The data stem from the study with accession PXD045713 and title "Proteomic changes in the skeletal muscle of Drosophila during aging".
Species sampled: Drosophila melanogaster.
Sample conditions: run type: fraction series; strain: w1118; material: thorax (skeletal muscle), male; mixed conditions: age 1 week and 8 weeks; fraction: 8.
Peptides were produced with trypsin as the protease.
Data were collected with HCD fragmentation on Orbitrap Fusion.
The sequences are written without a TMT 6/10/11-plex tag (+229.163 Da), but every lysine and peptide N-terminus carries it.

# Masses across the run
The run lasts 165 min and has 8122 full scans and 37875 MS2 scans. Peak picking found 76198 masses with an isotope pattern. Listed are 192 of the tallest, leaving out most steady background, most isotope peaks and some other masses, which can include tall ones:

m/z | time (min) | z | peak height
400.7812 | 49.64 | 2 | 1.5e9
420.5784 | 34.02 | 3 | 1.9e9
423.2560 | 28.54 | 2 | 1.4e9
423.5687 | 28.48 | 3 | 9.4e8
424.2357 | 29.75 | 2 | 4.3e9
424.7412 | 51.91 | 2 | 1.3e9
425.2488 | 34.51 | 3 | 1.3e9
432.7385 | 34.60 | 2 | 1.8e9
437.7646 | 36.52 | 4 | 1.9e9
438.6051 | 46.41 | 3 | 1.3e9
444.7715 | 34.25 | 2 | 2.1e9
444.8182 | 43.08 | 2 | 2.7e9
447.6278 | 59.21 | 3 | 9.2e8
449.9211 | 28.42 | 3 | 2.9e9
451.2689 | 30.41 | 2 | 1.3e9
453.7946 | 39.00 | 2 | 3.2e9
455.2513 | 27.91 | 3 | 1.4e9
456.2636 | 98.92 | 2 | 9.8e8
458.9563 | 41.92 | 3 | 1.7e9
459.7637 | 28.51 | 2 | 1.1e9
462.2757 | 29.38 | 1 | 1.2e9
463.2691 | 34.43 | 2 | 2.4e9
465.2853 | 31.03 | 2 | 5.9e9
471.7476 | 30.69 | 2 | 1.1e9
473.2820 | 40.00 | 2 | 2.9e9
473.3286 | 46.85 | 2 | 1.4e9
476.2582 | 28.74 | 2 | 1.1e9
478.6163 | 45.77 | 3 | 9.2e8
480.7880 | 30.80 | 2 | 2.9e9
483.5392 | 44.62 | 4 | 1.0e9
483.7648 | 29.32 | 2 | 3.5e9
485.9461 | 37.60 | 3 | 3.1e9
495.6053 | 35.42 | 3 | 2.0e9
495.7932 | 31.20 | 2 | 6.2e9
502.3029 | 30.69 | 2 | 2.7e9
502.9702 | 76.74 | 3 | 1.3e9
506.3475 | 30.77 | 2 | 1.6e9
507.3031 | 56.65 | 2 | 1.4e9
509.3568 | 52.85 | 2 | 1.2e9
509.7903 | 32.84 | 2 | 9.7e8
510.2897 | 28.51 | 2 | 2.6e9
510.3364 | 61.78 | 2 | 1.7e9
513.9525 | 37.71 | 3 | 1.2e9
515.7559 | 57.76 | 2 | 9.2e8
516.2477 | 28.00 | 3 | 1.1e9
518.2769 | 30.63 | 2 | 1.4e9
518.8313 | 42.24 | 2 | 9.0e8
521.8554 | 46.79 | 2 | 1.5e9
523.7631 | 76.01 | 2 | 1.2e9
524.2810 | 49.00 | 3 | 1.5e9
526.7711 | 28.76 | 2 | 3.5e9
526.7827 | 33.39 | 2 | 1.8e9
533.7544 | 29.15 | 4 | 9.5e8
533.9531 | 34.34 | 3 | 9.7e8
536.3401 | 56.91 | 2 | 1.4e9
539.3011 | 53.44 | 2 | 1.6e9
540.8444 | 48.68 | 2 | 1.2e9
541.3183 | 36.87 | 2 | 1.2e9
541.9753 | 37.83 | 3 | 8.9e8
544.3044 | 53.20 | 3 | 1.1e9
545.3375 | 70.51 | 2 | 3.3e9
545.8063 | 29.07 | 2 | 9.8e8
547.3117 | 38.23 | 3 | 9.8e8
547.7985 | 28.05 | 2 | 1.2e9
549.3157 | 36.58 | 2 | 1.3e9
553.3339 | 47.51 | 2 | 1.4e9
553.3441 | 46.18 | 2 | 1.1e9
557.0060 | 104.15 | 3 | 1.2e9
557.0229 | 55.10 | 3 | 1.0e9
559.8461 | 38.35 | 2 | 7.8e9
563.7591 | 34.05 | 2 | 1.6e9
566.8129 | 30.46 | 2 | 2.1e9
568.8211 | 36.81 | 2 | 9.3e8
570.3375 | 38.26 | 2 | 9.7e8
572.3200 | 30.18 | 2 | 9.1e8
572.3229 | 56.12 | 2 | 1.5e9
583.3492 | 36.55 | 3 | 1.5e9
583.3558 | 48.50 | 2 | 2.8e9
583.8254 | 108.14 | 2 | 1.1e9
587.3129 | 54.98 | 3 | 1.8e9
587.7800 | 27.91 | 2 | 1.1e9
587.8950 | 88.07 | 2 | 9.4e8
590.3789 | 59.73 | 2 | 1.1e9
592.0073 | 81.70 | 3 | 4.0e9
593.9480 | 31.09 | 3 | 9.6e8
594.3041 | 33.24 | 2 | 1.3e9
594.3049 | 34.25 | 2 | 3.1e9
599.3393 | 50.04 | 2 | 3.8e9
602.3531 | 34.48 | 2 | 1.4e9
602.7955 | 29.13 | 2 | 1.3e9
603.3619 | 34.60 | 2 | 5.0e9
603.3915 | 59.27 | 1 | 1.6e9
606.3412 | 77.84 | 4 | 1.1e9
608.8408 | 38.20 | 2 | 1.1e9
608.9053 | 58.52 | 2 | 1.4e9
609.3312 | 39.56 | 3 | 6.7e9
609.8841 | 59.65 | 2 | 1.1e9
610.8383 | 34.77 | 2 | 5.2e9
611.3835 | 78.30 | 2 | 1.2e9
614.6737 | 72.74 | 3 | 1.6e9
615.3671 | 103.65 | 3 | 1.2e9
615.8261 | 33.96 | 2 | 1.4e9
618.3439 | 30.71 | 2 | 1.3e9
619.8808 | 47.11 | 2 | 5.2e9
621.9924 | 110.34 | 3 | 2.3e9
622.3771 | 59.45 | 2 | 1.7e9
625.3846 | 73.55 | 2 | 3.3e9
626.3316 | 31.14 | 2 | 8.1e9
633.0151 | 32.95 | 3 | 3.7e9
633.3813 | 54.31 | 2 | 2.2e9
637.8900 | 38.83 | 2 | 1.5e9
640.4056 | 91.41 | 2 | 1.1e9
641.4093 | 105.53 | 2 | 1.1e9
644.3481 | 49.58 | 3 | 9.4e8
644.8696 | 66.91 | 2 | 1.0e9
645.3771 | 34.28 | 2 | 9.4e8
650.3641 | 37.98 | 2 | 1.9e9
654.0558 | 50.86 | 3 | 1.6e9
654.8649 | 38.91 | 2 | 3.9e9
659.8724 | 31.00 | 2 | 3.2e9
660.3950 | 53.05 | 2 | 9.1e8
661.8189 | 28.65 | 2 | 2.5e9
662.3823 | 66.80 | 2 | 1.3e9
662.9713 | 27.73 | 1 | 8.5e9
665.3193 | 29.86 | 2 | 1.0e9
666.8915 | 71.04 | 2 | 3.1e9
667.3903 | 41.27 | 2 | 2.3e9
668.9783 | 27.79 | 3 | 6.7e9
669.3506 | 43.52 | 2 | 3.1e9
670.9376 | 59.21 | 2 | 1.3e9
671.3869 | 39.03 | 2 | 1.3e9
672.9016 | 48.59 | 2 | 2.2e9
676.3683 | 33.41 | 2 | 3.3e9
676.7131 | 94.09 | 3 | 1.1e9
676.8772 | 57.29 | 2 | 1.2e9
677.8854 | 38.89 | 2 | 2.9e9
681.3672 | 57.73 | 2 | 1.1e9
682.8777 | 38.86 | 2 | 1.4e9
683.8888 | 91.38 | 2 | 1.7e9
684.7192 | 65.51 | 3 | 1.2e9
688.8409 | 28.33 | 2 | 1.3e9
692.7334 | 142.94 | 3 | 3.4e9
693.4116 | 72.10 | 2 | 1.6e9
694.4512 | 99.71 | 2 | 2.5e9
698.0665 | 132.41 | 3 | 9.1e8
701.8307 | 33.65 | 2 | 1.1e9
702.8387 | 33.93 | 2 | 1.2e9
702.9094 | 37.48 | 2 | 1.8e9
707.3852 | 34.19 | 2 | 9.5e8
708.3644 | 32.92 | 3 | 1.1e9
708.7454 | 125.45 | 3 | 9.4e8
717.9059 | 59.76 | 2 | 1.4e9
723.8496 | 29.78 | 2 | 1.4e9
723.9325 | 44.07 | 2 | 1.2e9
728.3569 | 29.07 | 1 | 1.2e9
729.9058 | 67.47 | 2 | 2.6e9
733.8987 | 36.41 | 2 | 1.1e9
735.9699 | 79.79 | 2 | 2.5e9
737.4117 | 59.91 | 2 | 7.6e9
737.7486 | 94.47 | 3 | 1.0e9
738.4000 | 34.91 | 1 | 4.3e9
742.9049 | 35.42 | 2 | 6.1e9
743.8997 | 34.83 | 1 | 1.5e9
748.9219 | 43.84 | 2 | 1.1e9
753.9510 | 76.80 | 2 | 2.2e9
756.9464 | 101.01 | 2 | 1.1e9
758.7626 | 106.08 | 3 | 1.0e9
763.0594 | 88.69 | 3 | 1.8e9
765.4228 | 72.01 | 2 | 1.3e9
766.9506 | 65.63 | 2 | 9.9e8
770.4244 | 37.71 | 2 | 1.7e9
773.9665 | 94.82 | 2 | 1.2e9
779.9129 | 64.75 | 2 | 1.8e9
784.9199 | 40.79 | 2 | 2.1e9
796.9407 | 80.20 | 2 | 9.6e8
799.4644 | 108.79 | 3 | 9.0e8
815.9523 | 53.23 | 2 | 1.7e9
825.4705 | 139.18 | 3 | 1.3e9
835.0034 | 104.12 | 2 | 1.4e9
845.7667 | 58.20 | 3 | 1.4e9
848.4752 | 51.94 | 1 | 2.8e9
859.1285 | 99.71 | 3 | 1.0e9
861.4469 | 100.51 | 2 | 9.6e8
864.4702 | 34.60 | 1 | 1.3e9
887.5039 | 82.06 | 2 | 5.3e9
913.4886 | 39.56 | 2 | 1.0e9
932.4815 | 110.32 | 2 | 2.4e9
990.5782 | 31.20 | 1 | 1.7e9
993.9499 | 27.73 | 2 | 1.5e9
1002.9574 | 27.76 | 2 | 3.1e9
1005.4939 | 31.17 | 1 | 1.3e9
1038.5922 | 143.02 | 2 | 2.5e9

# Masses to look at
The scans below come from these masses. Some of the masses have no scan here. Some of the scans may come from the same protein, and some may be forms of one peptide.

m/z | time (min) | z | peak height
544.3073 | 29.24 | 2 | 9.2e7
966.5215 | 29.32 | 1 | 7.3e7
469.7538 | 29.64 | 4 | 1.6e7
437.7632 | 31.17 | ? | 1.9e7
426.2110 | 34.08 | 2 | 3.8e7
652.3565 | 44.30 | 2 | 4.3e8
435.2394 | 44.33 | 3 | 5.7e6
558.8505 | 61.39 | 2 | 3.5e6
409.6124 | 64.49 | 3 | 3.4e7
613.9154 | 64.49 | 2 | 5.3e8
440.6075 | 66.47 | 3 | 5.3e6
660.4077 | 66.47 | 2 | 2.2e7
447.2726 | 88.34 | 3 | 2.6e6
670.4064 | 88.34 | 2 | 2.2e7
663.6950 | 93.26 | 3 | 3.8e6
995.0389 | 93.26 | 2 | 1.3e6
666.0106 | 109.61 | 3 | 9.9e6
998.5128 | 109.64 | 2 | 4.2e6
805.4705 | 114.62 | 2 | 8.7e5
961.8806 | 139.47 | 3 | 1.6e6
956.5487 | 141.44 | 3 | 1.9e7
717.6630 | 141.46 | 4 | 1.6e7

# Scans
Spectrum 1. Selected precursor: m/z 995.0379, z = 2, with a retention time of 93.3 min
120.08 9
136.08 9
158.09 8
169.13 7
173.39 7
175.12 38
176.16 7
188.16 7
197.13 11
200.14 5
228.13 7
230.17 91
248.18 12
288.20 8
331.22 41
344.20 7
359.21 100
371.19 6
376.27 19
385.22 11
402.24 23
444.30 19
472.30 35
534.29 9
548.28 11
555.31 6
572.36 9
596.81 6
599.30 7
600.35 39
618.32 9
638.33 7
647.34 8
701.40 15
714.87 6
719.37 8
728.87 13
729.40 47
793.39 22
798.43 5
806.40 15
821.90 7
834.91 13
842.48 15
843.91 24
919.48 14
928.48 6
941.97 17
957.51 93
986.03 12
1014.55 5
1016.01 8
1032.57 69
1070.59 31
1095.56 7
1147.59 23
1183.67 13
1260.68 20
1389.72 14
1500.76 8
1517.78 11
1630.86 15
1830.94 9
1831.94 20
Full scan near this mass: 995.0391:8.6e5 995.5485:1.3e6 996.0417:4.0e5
Rank 1: EIQELDIISTSENLR - firm
Explained peaks:
ion	m/z
b_1+	359.21
b_6+	957.51
intact tag	230.17
y_9+	1032.57
b_4+	729.40
a_1+	331.22
b_3+	600.35
y_1+	175.12
b_2+	472.30
b_7+	1070.59
y_10+	1147.59
y_3+	402.24
y_11+	1260.68
a_2+	444.30
b_5+	842.48
a_4+	701.40
y_7+	806.40
y_14+	1630.86
y_8+	919.48
y_12+	1389.72
b_8+	1183.67
precursor-H2O++	986.03
y_13+	1517.78
y_3-NH3+	385.22
y_5+	618.32
a_3+	572.36
y_6+	719.37
y_2+	288.20
y_1-NH3+	158.09
y_13-NH3+	1500.76
internal NL	228.13
internal IQE	371.19
internal NL-CO	200.14
y_9-H2O+	1014.55

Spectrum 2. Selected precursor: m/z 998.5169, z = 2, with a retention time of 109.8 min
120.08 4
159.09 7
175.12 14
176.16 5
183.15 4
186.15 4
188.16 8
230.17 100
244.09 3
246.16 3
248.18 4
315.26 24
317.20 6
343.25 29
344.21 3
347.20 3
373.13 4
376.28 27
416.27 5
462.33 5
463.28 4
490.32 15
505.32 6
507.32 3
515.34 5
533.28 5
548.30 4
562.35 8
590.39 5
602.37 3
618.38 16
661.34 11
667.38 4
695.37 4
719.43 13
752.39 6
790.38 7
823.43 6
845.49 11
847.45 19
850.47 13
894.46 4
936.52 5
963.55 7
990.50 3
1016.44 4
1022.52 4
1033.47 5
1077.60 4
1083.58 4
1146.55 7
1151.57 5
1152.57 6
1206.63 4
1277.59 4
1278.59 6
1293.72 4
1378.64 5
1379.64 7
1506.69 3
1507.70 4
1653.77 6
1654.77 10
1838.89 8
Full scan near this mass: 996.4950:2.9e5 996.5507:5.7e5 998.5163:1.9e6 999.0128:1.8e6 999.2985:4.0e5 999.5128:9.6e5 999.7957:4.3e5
Rank 1: LFQTMLNEEQWTAR - good
Explained peaks:
ion	m/z
intact tag	230.17
b_1+	343.25
a_1+	315.26
b_3+	618.38
b_2+	490.32
y_1+	175.12
b_5+	850.47
b_4+	719.43
y_5+	661.34
y_13+ iso1	1654.77
W immonium	159.09
y_11+ iso1	1379.64
y_6+	790.38
y_9+	1146.55
b_6+	963.55
y_13+	1653.77
y_10+ iso1	1278.59
a_3+	590.39
y_11+	1378.64
a_2+	462.33
y_8+	1033.47
y_4+	533.28
F immonium	120.08
b_8+	1206.63
y_12+ iso1	1507.70
y_10+	1277.59
y_8-NH3+	1016.44
b_7+	1077.60
internal NEE	373.13
internal NE	244.09
y_3+	347.20
y_12+	1506.69
y_2+	246.16

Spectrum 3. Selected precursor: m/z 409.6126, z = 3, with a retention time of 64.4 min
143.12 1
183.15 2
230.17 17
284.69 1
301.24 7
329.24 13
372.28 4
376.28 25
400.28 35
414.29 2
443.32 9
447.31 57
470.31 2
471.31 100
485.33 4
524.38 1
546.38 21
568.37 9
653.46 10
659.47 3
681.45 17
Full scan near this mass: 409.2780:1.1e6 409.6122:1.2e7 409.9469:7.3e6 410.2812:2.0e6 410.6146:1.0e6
Rank 1: VAAPLVAK - firm
Explained peaks:
ion	m/z
b_3+	471.31
y_2+	447.31
b_2+	400.28
y_1+	376.28
y_3+	546.38
b_5+	681.45
intact tag	230.17
b_1+	329.24
a_5+	653.46
b_4+	568.37
a_3+	443.32
a_1+	301.24
a_2+	372.28
y_4+	659.47

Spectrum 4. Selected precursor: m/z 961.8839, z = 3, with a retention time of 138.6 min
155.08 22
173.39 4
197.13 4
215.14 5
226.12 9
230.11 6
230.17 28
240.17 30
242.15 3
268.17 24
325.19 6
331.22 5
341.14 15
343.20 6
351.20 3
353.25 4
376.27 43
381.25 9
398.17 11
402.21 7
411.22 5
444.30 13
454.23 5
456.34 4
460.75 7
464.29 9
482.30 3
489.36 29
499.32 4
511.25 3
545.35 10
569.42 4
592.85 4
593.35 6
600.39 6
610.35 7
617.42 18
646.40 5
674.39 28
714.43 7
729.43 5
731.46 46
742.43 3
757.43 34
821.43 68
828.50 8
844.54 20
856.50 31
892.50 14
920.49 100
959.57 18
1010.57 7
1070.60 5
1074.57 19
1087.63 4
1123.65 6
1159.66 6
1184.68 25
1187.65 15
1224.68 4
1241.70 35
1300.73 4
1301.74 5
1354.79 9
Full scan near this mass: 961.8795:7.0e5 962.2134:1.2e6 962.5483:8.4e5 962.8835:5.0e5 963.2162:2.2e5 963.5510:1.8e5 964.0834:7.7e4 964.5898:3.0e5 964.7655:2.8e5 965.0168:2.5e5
Rank 1: TITEM[Oxidation]VPGILTQLGPQDINQLK - firm
Explained peaks:
ion	m/z
b_6+	920.49
b_5+	821.43
y_4+	731.46
y_1+	376.27
y_9+	1241.70
b_5-CH4SO+	757.43
b_6-CH4SO+	856.50
y_2+	489.36
intact tag	230.17
b_4+	674.39
y_8+	1184.68
internal PGI	268.17
internal PG	155.08
y_5+	844.54
b_8+	1074.57
y_6+	959.57
y_3+	617.42
internal PQD	341.14
b_9+	1187.65
a_6+	892.50
b_2+	444.30
internal GPQD	398.17
b_3+	545.35
internal PQ	226.12
internal PGIL	381.25
y_10+	1354.79
b_8-CH4SO+	1010.57
internal PGILTQ	610.35
y_4-NH3+	714.43
internal LTQ-H2O	325.19
internal TQ	230.11
a_9+	1159.66
internal LTQ	343.20
y_3-NH3+	600.39
b_9-CH4SO+	1123.65
b_1+	331.22
internal PQDI	454.23
y_7-NH3+	1070.60
a_4+	646.40
b_10+ iso1	1301.74
internal IT	215.14
y_9-NH3+	1224.68
internal VP	197.13
b_10+	1300.73
y_7+	1087.63
y_8++	592.85
internal PGILT	482.30
internal QL	242.15

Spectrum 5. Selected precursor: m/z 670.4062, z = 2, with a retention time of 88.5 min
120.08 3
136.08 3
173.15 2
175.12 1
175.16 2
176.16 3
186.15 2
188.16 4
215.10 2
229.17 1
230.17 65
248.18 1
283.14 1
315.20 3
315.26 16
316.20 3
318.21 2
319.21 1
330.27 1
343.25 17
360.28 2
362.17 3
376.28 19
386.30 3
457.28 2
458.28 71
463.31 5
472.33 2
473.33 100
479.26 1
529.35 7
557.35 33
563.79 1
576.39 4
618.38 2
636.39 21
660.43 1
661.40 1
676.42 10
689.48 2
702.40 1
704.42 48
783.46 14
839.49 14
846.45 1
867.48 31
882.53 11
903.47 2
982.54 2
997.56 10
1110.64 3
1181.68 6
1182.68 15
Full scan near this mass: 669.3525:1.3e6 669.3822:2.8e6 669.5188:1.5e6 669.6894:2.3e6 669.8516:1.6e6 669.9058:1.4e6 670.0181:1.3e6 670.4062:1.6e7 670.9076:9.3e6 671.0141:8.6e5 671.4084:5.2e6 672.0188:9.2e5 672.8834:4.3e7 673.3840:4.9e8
Rank 1: IDVFYPK - firm
Explained peaks:
ion	m/z
y_2+	473.33
b_2+	458.28
intact tag	230.17
b_4+	704.42
b_3+	557.35
b_5+	867.48
y_3+	636.39
y_1+	376.28
b_1+	343.25
a_1+	315.26
y_4+	783.46
a_5+	839.49
y_5+	882.53
a_4+	676.42
y_6+	997.56
a_3+	529.35
internal DVF	362.17
F immonium	120.08
Y immonium	136.08
y_3-H2O+	618.38
internal DV	215.10
precursor-H2O++	661.40

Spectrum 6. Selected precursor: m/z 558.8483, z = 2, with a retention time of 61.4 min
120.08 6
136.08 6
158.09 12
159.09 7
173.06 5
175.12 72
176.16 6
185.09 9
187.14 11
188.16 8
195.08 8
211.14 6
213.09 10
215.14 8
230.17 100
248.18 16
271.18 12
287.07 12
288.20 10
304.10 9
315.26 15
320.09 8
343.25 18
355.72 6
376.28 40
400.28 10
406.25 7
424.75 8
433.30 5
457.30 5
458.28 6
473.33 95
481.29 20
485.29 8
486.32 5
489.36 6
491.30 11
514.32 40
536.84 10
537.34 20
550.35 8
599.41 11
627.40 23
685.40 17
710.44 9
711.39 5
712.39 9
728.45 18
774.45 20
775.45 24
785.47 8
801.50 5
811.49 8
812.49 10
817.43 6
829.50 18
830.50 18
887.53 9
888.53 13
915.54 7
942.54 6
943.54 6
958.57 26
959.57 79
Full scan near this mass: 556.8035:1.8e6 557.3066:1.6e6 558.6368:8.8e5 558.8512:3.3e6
Rank 1: LGNLTTLR - firm
Explained peaks:
ion	m/z
intact tag	230.17
y_1+	175.12
b_3+	514.32
b_4+	627.40
y_7+	774.45
b_5+	728.45
b_6+ iso1	830.50
b_1+	343.25
b_6+	829.50
a_1+	315.26
y_2-NH3+	271.18
y_1-NH3+	158.09
a_4+	599.41
y_2+	288.20
b_2+	400.28
b_5-H2O+	710.44
b_6-H2O+	811.49
a_6+	801.50
a_3+	486.32

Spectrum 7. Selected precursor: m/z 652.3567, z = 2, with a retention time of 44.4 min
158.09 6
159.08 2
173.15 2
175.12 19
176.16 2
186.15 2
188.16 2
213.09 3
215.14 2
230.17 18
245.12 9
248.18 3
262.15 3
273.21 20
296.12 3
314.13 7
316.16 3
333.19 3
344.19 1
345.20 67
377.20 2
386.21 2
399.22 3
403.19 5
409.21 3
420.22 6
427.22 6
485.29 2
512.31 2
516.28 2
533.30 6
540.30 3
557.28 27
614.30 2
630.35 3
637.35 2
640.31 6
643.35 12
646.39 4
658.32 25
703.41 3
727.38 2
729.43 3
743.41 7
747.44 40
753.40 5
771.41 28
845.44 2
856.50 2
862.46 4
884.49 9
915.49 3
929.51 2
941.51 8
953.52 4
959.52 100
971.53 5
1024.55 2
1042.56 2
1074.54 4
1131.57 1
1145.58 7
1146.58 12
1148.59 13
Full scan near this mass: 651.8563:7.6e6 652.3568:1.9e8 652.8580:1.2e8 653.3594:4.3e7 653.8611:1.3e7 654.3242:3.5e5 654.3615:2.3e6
Rank 1: DPDTIISASR - firm
Explained peaks:
ion	m/z
y_9+	959.52
b_1+	345.20
y_7+	747.44
b_5+	771.41
b_3+	557.28
b_4+	658.32
y_1+	175.12
intact tag	230.17
precursor-H2O++	643.35
b_6+	884.49
y_2-NH3+	245.12
y_9-H2O+	941.51
internal PDT	314.13
a_5+	743.41
internal PDTI	427.22
y_4+	420.22
y_5+	533.30
y_1-NH3+	158.09
b_4-H2O+	640.31
b_5-H2O+	753.40
b_7+	971.53
y_4-NH3+	403.19
y_6+	646.39
b_7-H2O+	953.52
y_8+	862.46
y_7-H2O+	729.43
y_3-NH3+	316.16
y_2+	262.15
y_3+	333.19
internal PD	213.09
internal PDT-H2O	296.12
internal PDTII	540.30
y_8-NH3+	845.44
b_8+	1042.56
y_5-NH3+	516.28
b_8-H2O+	1024.55
a_6+	856.50
internal SA	159.08
internal TI	215.14

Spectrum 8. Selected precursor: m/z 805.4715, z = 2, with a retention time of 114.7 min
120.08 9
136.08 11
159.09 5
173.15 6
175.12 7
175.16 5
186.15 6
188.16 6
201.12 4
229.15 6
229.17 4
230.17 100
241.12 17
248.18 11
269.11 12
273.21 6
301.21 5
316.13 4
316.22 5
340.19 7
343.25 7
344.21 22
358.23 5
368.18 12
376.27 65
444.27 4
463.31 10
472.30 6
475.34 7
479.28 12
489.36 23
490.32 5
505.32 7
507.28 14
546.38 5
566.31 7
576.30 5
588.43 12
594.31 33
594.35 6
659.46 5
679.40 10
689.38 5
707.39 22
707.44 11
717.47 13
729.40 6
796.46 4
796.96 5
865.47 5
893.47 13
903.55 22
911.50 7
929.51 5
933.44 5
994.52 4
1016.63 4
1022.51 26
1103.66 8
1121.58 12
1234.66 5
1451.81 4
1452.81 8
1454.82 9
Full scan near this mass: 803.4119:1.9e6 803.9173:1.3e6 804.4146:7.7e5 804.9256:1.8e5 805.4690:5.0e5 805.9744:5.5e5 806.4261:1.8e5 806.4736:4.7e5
Rank 1: NYSIWEVLK - firm
Explained peaks:
ion	m/z
intact tag	230.17
y_1+	376.27
b_3+	594.31
b_6+	1022.51
y_2+	489.36
b_1+	344.21
y_5+	903.55
b_4+	707.39
b_2+	507.28
y_4+	717.47
b_5+	893.47
a_2+	479.28
y_3+	588.43
b_7+	1121.58
Y immonium	136.08
a_4+	679.40
y_7+	1103.66
a_3+	566.31
a_1+	316.22
precursor-NH3++	796.96
W immonium	159.09
a_5+	865.47
b_3-H2O+	576.30
b_4-H2O+	689.38
b_8+	1234.66
y_6+	1016.63
internal SI	201.12
precursor-H2O++	796.46
a_6+	994.52
internal WE	316.13

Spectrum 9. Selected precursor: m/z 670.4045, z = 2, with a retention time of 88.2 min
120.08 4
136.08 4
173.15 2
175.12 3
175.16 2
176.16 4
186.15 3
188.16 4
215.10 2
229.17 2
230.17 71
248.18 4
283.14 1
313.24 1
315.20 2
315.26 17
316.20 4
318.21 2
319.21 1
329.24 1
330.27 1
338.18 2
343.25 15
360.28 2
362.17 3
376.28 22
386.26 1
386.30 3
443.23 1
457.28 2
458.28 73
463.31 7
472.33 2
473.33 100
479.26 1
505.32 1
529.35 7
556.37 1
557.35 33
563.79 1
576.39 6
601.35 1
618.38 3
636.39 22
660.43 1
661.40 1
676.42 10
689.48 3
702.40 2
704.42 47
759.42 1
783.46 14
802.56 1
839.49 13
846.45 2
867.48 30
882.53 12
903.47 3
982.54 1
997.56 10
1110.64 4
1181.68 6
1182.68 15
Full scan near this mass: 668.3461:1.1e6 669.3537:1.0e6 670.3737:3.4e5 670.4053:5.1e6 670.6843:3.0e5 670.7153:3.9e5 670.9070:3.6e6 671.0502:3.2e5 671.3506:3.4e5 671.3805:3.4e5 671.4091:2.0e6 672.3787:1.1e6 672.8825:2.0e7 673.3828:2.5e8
Same precursor as scan 5 and at about the same time. Recurring here: scan 5's b_4+, b_5+, y_1+, y_2+, y_3+, y_4+, y_5+ and y_6+.
Rank 1: IDVFYPK - firm
Explained peaks:
ion	m/z
y_2+	473.33
b_2+	458.28
intact tag	230.17
b_4+	704.42
b_3+	557.35
b_5+	867.48
y_3+	636.39
y_1+	376.28
a_1+	315.26
b_1+	343.25
y_4+	783.46
a_5+	839.49
y_5+	882.53
a_4+	676.42
y_6+	997.56
a_3+	529.35
Y immonium	136.08
F immonium	120.08
internal DVF	362.17
y_3-H2O+	618.38
internal DV	215.10
precursor-H2O++	661.40

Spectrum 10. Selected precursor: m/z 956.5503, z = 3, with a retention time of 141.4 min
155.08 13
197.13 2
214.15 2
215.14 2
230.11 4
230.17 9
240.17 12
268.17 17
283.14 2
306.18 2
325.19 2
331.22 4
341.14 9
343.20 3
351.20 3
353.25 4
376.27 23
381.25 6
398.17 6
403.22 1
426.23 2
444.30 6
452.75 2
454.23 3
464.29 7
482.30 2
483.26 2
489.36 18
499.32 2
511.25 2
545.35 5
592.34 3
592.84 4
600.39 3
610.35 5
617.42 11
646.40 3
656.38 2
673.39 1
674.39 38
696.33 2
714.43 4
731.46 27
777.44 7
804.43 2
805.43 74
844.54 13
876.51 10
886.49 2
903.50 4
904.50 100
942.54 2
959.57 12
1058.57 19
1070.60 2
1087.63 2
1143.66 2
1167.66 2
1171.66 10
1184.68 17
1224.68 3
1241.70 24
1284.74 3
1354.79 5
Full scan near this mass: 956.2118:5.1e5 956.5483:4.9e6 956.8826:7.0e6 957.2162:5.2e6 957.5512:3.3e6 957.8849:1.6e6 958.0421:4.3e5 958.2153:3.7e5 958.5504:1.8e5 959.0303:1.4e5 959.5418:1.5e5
Relative to scan 4, this peptide measures about 16.00 Da lighter. Recurring here: that scan's y_4+, y_5+, y_6+, y_7+, y_8+, y_8++, y_9+ and y_10+. Shifted by that mass: scan 4's b_5+ to 805.43, b_6+ to 904.50, b_8+ to 1058.57, b_9+ to 1171.66, b_10+ to 1284.74.
Rank 1: TITEMVPGILTQLGPQDINQLK - firm
Explained peaks:
ion	m/z
b_6+	904.50
b_5+	805.43
b_4+	674.39
y_4+	731.46
y_9+	1241.70
y_1+	376.27
b_8+	1058.57
y_2+	489.36
y_8+	1184.68
internal PGI	268.17
internal PG	155.08
y_5+	844.54
y_6+	959.57
y_3+	617.42
a_6+	876.51
b_9+	1171.66
internal PQD	341.14
intact tag	230.17
a_5+	777.44
internal PGIL	381.25
internal GPQD	398.17
b_2+	444.30
y_10+	1354.79
b_3+	545.35
internal PGILTQ	610.35
b_1+	331.22
internal TQ	230.11
y_8++	592.84
y_4-NH3+	714.43
a_4+	646.40
y_3-NH3+	600.39
y_9-NH3+	1224.68
b_10+	1284.74
internal PQDI	454.23
internal LTQ	343.20
internal LTQ-H2O	325.19
y_7-NH3+	1070.60
y_7+	1087.63
internal PGILT	482.30
a_9+	1143.66
b_4-H2O+	656.38
internal VP	197.13
y_8-NH3+	1167.66
internal IT	215.14
internal GPQ	283.14
b_6-H2O+	886.49
y_6-NH3+	942.54
internal PQDINQ	696.33

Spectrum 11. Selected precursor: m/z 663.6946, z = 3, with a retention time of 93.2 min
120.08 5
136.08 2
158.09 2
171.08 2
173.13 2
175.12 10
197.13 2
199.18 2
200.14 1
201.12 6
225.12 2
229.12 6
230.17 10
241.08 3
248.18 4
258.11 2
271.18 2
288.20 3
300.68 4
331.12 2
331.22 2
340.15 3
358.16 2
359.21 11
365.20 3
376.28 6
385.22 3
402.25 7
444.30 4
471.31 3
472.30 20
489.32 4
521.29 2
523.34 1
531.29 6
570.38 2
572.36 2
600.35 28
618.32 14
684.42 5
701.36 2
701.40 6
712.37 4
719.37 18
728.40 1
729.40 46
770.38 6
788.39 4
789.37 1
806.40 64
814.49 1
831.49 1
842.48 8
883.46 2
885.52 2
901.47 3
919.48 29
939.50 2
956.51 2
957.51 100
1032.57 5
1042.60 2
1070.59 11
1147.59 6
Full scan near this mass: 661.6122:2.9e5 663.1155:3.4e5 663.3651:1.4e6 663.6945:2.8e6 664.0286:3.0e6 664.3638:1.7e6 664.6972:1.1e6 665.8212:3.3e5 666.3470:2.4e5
Same neutral mass as scan 1, in a different charge state and at about the same time. The peaks in common include that scan's y_2+, y_3+, y_5+, y_6+, y_7+, y_8+, y_9+ and y_10+.
Rank 1: EIQELDIISTSENLR - firm
Explained peaks:
ion	m/z
b_6+	957.51
y_7+	806.40
b_4+	729.40
y_8+	919.48
b_3+	600.35
b_2+	472.30
y_6+	719.37
y_5+	618.32
b_7+	1070.59
b_1+	359.21
y_1+	175.12
intact tag	230.17
b_5+	842.48
y_3+	402.25
a_4+	701.40
y_10+	1147.59
internal LD	229.12
internal IS	201.12
y_4+	531.29
y_9+	1032.57
y_7-H2O+	788.39
b_4-NH3+	712.37
a_2+	444.30
y_3-NH3+	385.22
y_8-H2O+	901.47
internal ELD-H2O	340.15
y_2+	288.20
internal SEN	331.12
a_3+	572.36
y_1-NH3+	158.09
a_1+	331.22
internal QE	258.11
internal ELD	358.16
b_6-H2O+	939.50
y_2-NH3+	271.18
a_7+	1042.60
internal IS-CO	173.13
y_6-H2O+	701.36
y_7-NH3+	789.37
a_5+	814.49

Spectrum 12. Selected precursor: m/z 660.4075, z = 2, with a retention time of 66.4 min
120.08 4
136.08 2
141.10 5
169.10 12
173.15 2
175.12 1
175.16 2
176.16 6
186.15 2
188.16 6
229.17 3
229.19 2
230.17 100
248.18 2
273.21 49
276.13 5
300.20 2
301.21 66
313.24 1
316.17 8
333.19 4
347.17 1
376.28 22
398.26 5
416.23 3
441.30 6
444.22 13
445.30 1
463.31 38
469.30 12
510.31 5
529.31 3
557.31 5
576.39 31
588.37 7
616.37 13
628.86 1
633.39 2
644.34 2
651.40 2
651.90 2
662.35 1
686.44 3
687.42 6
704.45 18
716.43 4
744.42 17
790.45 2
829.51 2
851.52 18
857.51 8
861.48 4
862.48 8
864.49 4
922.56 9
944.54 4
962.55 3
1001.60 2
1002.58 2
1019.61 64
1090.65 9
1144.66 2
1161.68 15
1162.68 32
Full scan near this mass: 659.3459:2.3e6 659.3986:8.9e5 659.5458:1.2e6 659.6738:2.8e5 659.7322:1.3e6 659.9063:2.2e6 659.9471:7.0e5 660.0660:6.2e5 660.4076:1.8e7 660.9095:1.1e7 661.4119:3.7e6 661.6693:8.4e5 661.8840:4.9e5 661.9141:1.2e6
Rank 1: APAFQLSK - firm
Explained peaks:
ion	m/z
intact tag	230.17
b_1+	301.21
y_7+	1019.61
a_1+	273.21
y_2+	463.31
y_3+	576.39
y_1+	376.28
y_4+	704.45
y_5+	851.52
b_5+	744.42
internal PAFQ	444.22
b_4+	616.37
b_3+	469.30
internal PA	169.10
y_6+	922.56
b_6+	857.51
internal PAF	316.17
a_4+	588.37
y_4-NH3+	687.42
a_3+	441.30
internal FQ	276.13
internal PAFQL	557.31
y_7++	510.31
internal PA-CO	141.10
b_2+	398.26
a_5+	716.43
b_7+	944.54
F immonium	120.08
y_4-H2O+	686.44
y_7-NH3+	1002.58
a_6+	829.51
y_7-H2O+	1001.60
internal PAFQLS	644.34
precursor-NH3++	651.90
precursor-H2O++	651.40
internal AFQ	347.17
y_2-H2O+	445.30

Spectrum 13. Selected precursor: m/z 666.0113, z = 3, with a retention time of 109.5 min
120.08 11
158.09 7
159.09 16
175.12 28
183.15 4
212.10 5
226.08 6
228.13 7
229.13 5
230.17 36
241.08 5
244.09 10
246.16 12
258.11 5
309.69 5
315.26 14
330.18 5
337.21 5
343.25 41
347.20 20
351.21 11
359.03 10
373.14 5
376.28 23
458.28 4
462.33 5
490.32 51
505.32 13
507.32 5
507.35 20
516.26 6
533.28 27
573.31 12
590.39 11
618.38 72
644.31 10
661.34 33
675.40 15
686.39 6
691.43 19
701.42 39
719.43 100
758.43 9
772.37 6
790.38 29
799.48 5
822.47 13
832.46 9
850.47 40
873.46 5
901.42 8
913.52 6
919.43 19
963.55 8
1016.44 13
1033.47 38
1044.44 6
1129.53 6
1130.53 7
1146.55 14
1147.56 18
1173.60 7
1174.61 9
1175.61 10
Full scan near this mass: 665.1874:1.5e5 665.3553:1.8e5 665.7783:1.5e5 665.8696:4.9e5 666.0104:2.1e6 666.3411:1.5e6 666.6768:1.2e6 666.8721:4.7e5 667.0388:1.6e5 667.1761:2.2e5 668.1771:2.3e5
The same neutral mass as scan 2, at another charge and at about the same time. Recurring here: scan 2's y_1+, y_2+, y_3+, y_4+, y_5+, y_6+, y_8+ and y_9+.
Rank 1: LFQTMLNEEQWTAR - firm
Explained peaks:
ion	m/z
b_4+	719.43
b_3+	618.38
b_2+	490.32
b_1+	343.25
b_5+	850.47
b_4-H2O+	701.42
y_8+	1033.47
intact tag	230.17
y_5+	661.34
y_6+	790.38
y_1+	175.12
y_4+	533.28
y_3+	347.20
y_7+	919.43
a_4+	691.43
y_9+ iso1	1147.56
W immonium	159.09
y_9+	1146.55
a_1+	315.26
y_8-NH3+	1016.44
a_5+	822.47
y_2+	246.16
a_3+	590.39
F immonium	120.08
internal NE	244.09
y_5-NH3+	644.31
b_5-H2O+	832.46
y_7-H2O+	901.42
b_6+	963.55
y_9-NH3+ iso1	1130.53
y_1-NH3+	158.09
internal LN	228.13
internal NE-H2O	226.08
y_4-NH3+	516.26
y_6-H2O+	772.37
y_9-NH3+	1129.53
internal EQ	258.11
a_2+	462.33
y_3-NH3+	330.18
y_2-NH3+	229.13
internal NEE	373.14
Likely interfering peptide: LDDLLNWGR, charge 2, m/z 665.87; its peaks: b_2+ 458.28, b_3+ 573.31, b_4+ 686.39, y_6+ 758.43, b_5+ 799.48, y_7+ 873.46, b_6+ 913.52

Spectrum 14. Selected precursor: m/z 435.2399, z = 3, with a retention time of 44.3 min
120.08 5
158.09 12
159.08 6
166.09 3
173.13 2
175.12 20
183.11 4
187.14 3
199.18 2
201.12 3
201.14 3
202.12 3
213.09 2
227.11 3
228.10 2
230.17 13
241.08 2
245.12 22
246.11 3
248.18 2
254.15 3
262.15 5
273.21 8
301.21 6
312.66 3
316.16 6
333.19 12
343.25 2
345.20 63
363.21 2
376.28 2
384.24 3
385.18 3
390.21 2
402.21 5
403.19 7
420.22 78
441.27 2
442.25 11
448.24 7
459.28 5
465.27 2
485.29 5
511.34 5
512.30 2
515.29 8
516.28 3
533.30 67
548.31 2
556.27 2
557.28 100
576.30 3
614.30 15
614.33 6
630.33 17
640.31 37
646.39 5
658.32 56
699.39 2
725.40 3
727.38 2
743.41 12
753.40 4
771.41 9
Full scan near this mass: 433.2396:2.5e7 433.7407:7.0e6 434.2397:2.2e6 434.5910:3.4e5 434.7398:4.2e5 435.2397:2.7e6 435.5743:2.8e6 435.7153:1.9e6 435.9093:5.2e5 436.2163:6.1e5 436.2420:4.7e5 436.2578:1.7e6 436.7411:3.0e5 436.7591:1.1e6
The same neutral mass as scan 7, at another charge and at about the same time. Shared peaks include that scan's b_4+, b_5+, y_1+, y_2+, y_3+, y_4+, y_5+ and y_6+.
Rank 1: DPDTIISASR - firm
Explained peaks:
ion	m/z
b_3+	557.28
y_4+	420.22
y_5+	533.30
b_1+	345.20
b_4+	658.32
b_4-H2O+	640.31
y_2-NH3+	245.12
y_1+	175.12
a_4+	630.33
intact tag	230.17
y_3+	333.19
y_1-NH3+	158.09
a_5+	743.41
b_2+	442.25
b_5+	771.41
y_5-H2O+	515.29
y_4-NH3+	403.19
y_3-NH3+	316.16
internal SA	159.08
y_2+	262.15
y_6+	646.39
y_4-H2O+	402.21
b_5-H2O+	753.40
internal IS-H2O	183.11
internal IS	201.12
internal SAS	246.11
y_5-NH3+	516.28
internal IS-CO	173.13
internal PD	213.09
internal SAS-H2O	228.10

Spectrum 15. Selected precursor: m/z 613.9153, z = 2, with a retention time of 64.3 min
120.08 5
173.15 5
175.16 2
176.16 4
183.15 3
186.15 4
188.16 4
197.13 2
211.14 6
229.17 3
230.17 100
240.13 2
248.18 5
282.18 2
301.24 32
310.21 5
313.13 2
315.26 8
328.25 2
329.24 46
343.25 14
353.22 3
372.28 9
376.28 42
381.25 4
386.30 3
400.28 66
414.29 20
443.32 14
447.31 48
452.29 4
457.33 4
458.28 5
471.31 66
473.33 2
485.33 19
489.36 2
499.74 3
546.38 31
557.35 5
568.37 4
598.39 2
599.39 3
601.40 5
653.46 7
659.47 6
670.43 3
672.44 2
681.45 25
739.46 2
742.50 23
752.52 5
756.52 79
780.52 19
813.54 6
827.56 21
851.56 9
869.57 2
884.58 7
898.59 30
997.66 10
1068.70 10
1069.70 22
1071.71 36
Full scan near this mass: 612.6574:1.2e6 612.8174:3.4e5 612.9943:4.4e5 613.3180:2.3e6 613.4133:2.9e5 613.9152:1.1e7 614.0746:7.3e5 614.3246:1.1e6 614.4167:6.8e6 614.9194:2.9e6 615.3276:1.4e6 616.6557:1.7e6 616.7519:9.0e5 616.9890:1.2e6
The same neutral mass as scan 3, at another charge and at about the same time. The peaks in common include scan 3's b_2+, b_3+, b_4+, b_5+, y_1+, y_2+, y_3+ and y_4+.
Rank 1: VAAPLVAK - firm
Explained peaks:
ion	m/z
intact tag	230.17
y_5+	756.52
b_2+	400.28
b_3+	471.31
y_2+	447.31
b_1+	329.24
y_1+	376.28
a_1+	301.24
y_3+	546.38
y_7+	898.59
b_5+	681.45
y_6+	827.56
b_6+	780.52
a_3+	443.32
b_7+	851.56
a_2+	372.28
a_5+	653.46
y_4+	659.47
internal PL	211.14
a_6+	752.52
internal PLV	310.21
b_4+	568.37
internal APLV	381.25
internal PL-CO	183.15
internal AAPL	353.22
internal AAP	240.13
internal APL	282.18

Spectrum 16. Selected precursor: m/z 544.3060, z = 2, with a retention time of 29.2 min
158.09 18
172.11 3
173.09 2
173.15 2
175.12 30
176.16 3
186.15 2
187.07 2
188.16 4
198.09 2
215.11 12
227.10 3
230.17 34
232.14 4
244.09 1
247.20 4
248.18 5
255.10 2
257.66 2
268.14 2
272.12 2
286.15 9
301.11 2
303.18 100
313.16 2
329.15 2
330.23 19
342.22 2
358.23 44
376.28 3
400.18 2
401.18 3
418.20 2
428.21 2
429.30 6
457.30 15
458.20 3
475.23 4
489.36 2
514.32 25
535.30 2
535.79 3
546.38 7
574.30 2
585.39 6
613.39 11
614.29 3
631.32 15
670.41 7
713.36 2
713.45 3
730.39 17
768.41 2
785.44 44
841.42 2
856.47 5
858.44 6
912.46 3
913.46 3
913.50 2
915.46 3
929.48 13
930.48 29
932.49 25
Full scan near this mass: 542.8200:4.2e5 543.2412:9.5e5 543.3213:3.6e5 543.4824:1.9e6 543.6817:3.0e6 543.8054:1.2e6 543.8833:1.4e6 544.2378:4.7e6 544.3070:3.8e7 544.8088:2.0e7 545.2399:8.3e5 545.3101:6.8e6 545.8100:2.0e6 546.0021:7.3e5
Rank 1: QVGVGDAGR - firm
Explained peaks:
ion	m/z
y_3+	303.18
b_1+	358.23
b_6+	785.44
intact tag	230.17
y_1+	175.12
b_3+	514.32
a_1+	330.23
y_1-NH3+	158.09
y_8+	730.39
b_2+	457.30
y_7+	631.32
y_2-NH3+	215.11
b_4+	613.39
y_3-NH3+	286.15
b_5+	670.41
a_4+	585.39
a_2+	429.30
b_7+	856.47
y_5+	475.23
y_2+	232.14
y_7-NH3+	614.29
y_5-NH3+	458.20
precursor-NH3++	535.79
y_4-NH3+	401.18
b_6-NH3+	768.41
internal GVGD	329.15
y_6+	574.30
b_8+	913.50
y_4+	418.20
precursor-H2O++	535.30
internal VGD	272.12
y_8-NH3+	713.36
internal GDAG	301.11
internal DA	187.07
internal GDA	244.09

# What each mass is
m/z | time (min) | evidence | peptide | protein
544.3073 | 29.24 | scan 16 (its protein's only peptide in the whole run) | QVGVGDAGR | sls (or a close relative) (rests on one peptide)
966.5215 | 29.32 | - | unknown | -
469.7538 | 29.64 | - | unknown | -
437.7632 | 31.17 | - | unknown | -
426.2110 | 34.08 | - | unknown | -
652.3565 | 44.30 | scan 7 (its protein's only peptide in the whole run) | DPDTIISASR | Rack1 (rests on one peptide)
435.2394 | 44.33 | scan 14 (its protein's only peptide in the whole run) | DPDTIISASR | Rack1 (rests on one peptide)
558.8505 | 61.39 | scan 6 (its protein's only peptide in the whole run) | LGNLTTLR | Tbce (rests on one peptide)
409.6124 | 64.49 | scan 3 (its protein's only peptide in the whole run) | VAAPLVAK | Cpr64Aa (rests on one peptide)
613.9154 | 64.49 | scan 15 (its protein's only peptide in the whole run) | VAAPLVAK | Cpr64Aa (rests on one peptide)
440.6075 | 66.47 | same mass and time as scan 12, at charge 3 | APAFQLSK | Atat
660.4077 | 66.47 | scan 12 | APAFQLSK | Atat
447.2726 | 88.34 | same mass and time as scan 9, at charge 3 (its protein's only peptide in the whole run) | IDVFYPK | GNBP3 (rests on one peptide)
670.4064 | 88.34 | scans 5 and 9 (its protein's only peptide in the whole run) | IDVFYPK | GNBP3 (rests on one peptide)
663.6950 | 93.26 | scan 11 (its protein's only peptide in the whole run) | EIQELDIISTSENLR | Hip1 (rests on one peptide)
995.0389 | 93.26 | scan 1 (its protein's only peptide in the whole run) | EIQELDIISTSENLR | Hip1 (rests on one peptide)
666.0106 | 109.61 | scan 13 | LFQTMLNEEQWTAR | Atat
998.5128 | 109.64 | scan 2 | LFQTMLNEEQWTAR | Atat
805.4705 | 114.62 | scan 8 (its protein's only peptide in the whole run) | NYSIWEVLK | GH25012p (Q9VF45) (rests on one peptide)
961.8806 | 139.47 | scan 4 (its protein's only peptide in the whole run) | TITEM[Oxidation]VPGILTQLGPQDINQLK | bic (rests on one peptide)
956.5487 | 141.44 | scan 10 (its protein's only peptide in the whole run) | TITEMVPGILTQLGPQDINQLK | bic (rests on one peptide)
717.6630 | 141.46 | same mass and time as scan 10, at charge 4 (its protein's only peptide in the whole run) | TITEMVPGILTQLGPQDINQLK | bic (rests on one peptide)

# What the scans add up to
- Scans 2, 12 and 13: 2 peptides of Alpha-tubulin N-acetyltransferase 1 (Atat, Q9VSY4). These scans cover residues 138-151 and 372-379 of its 461 residues.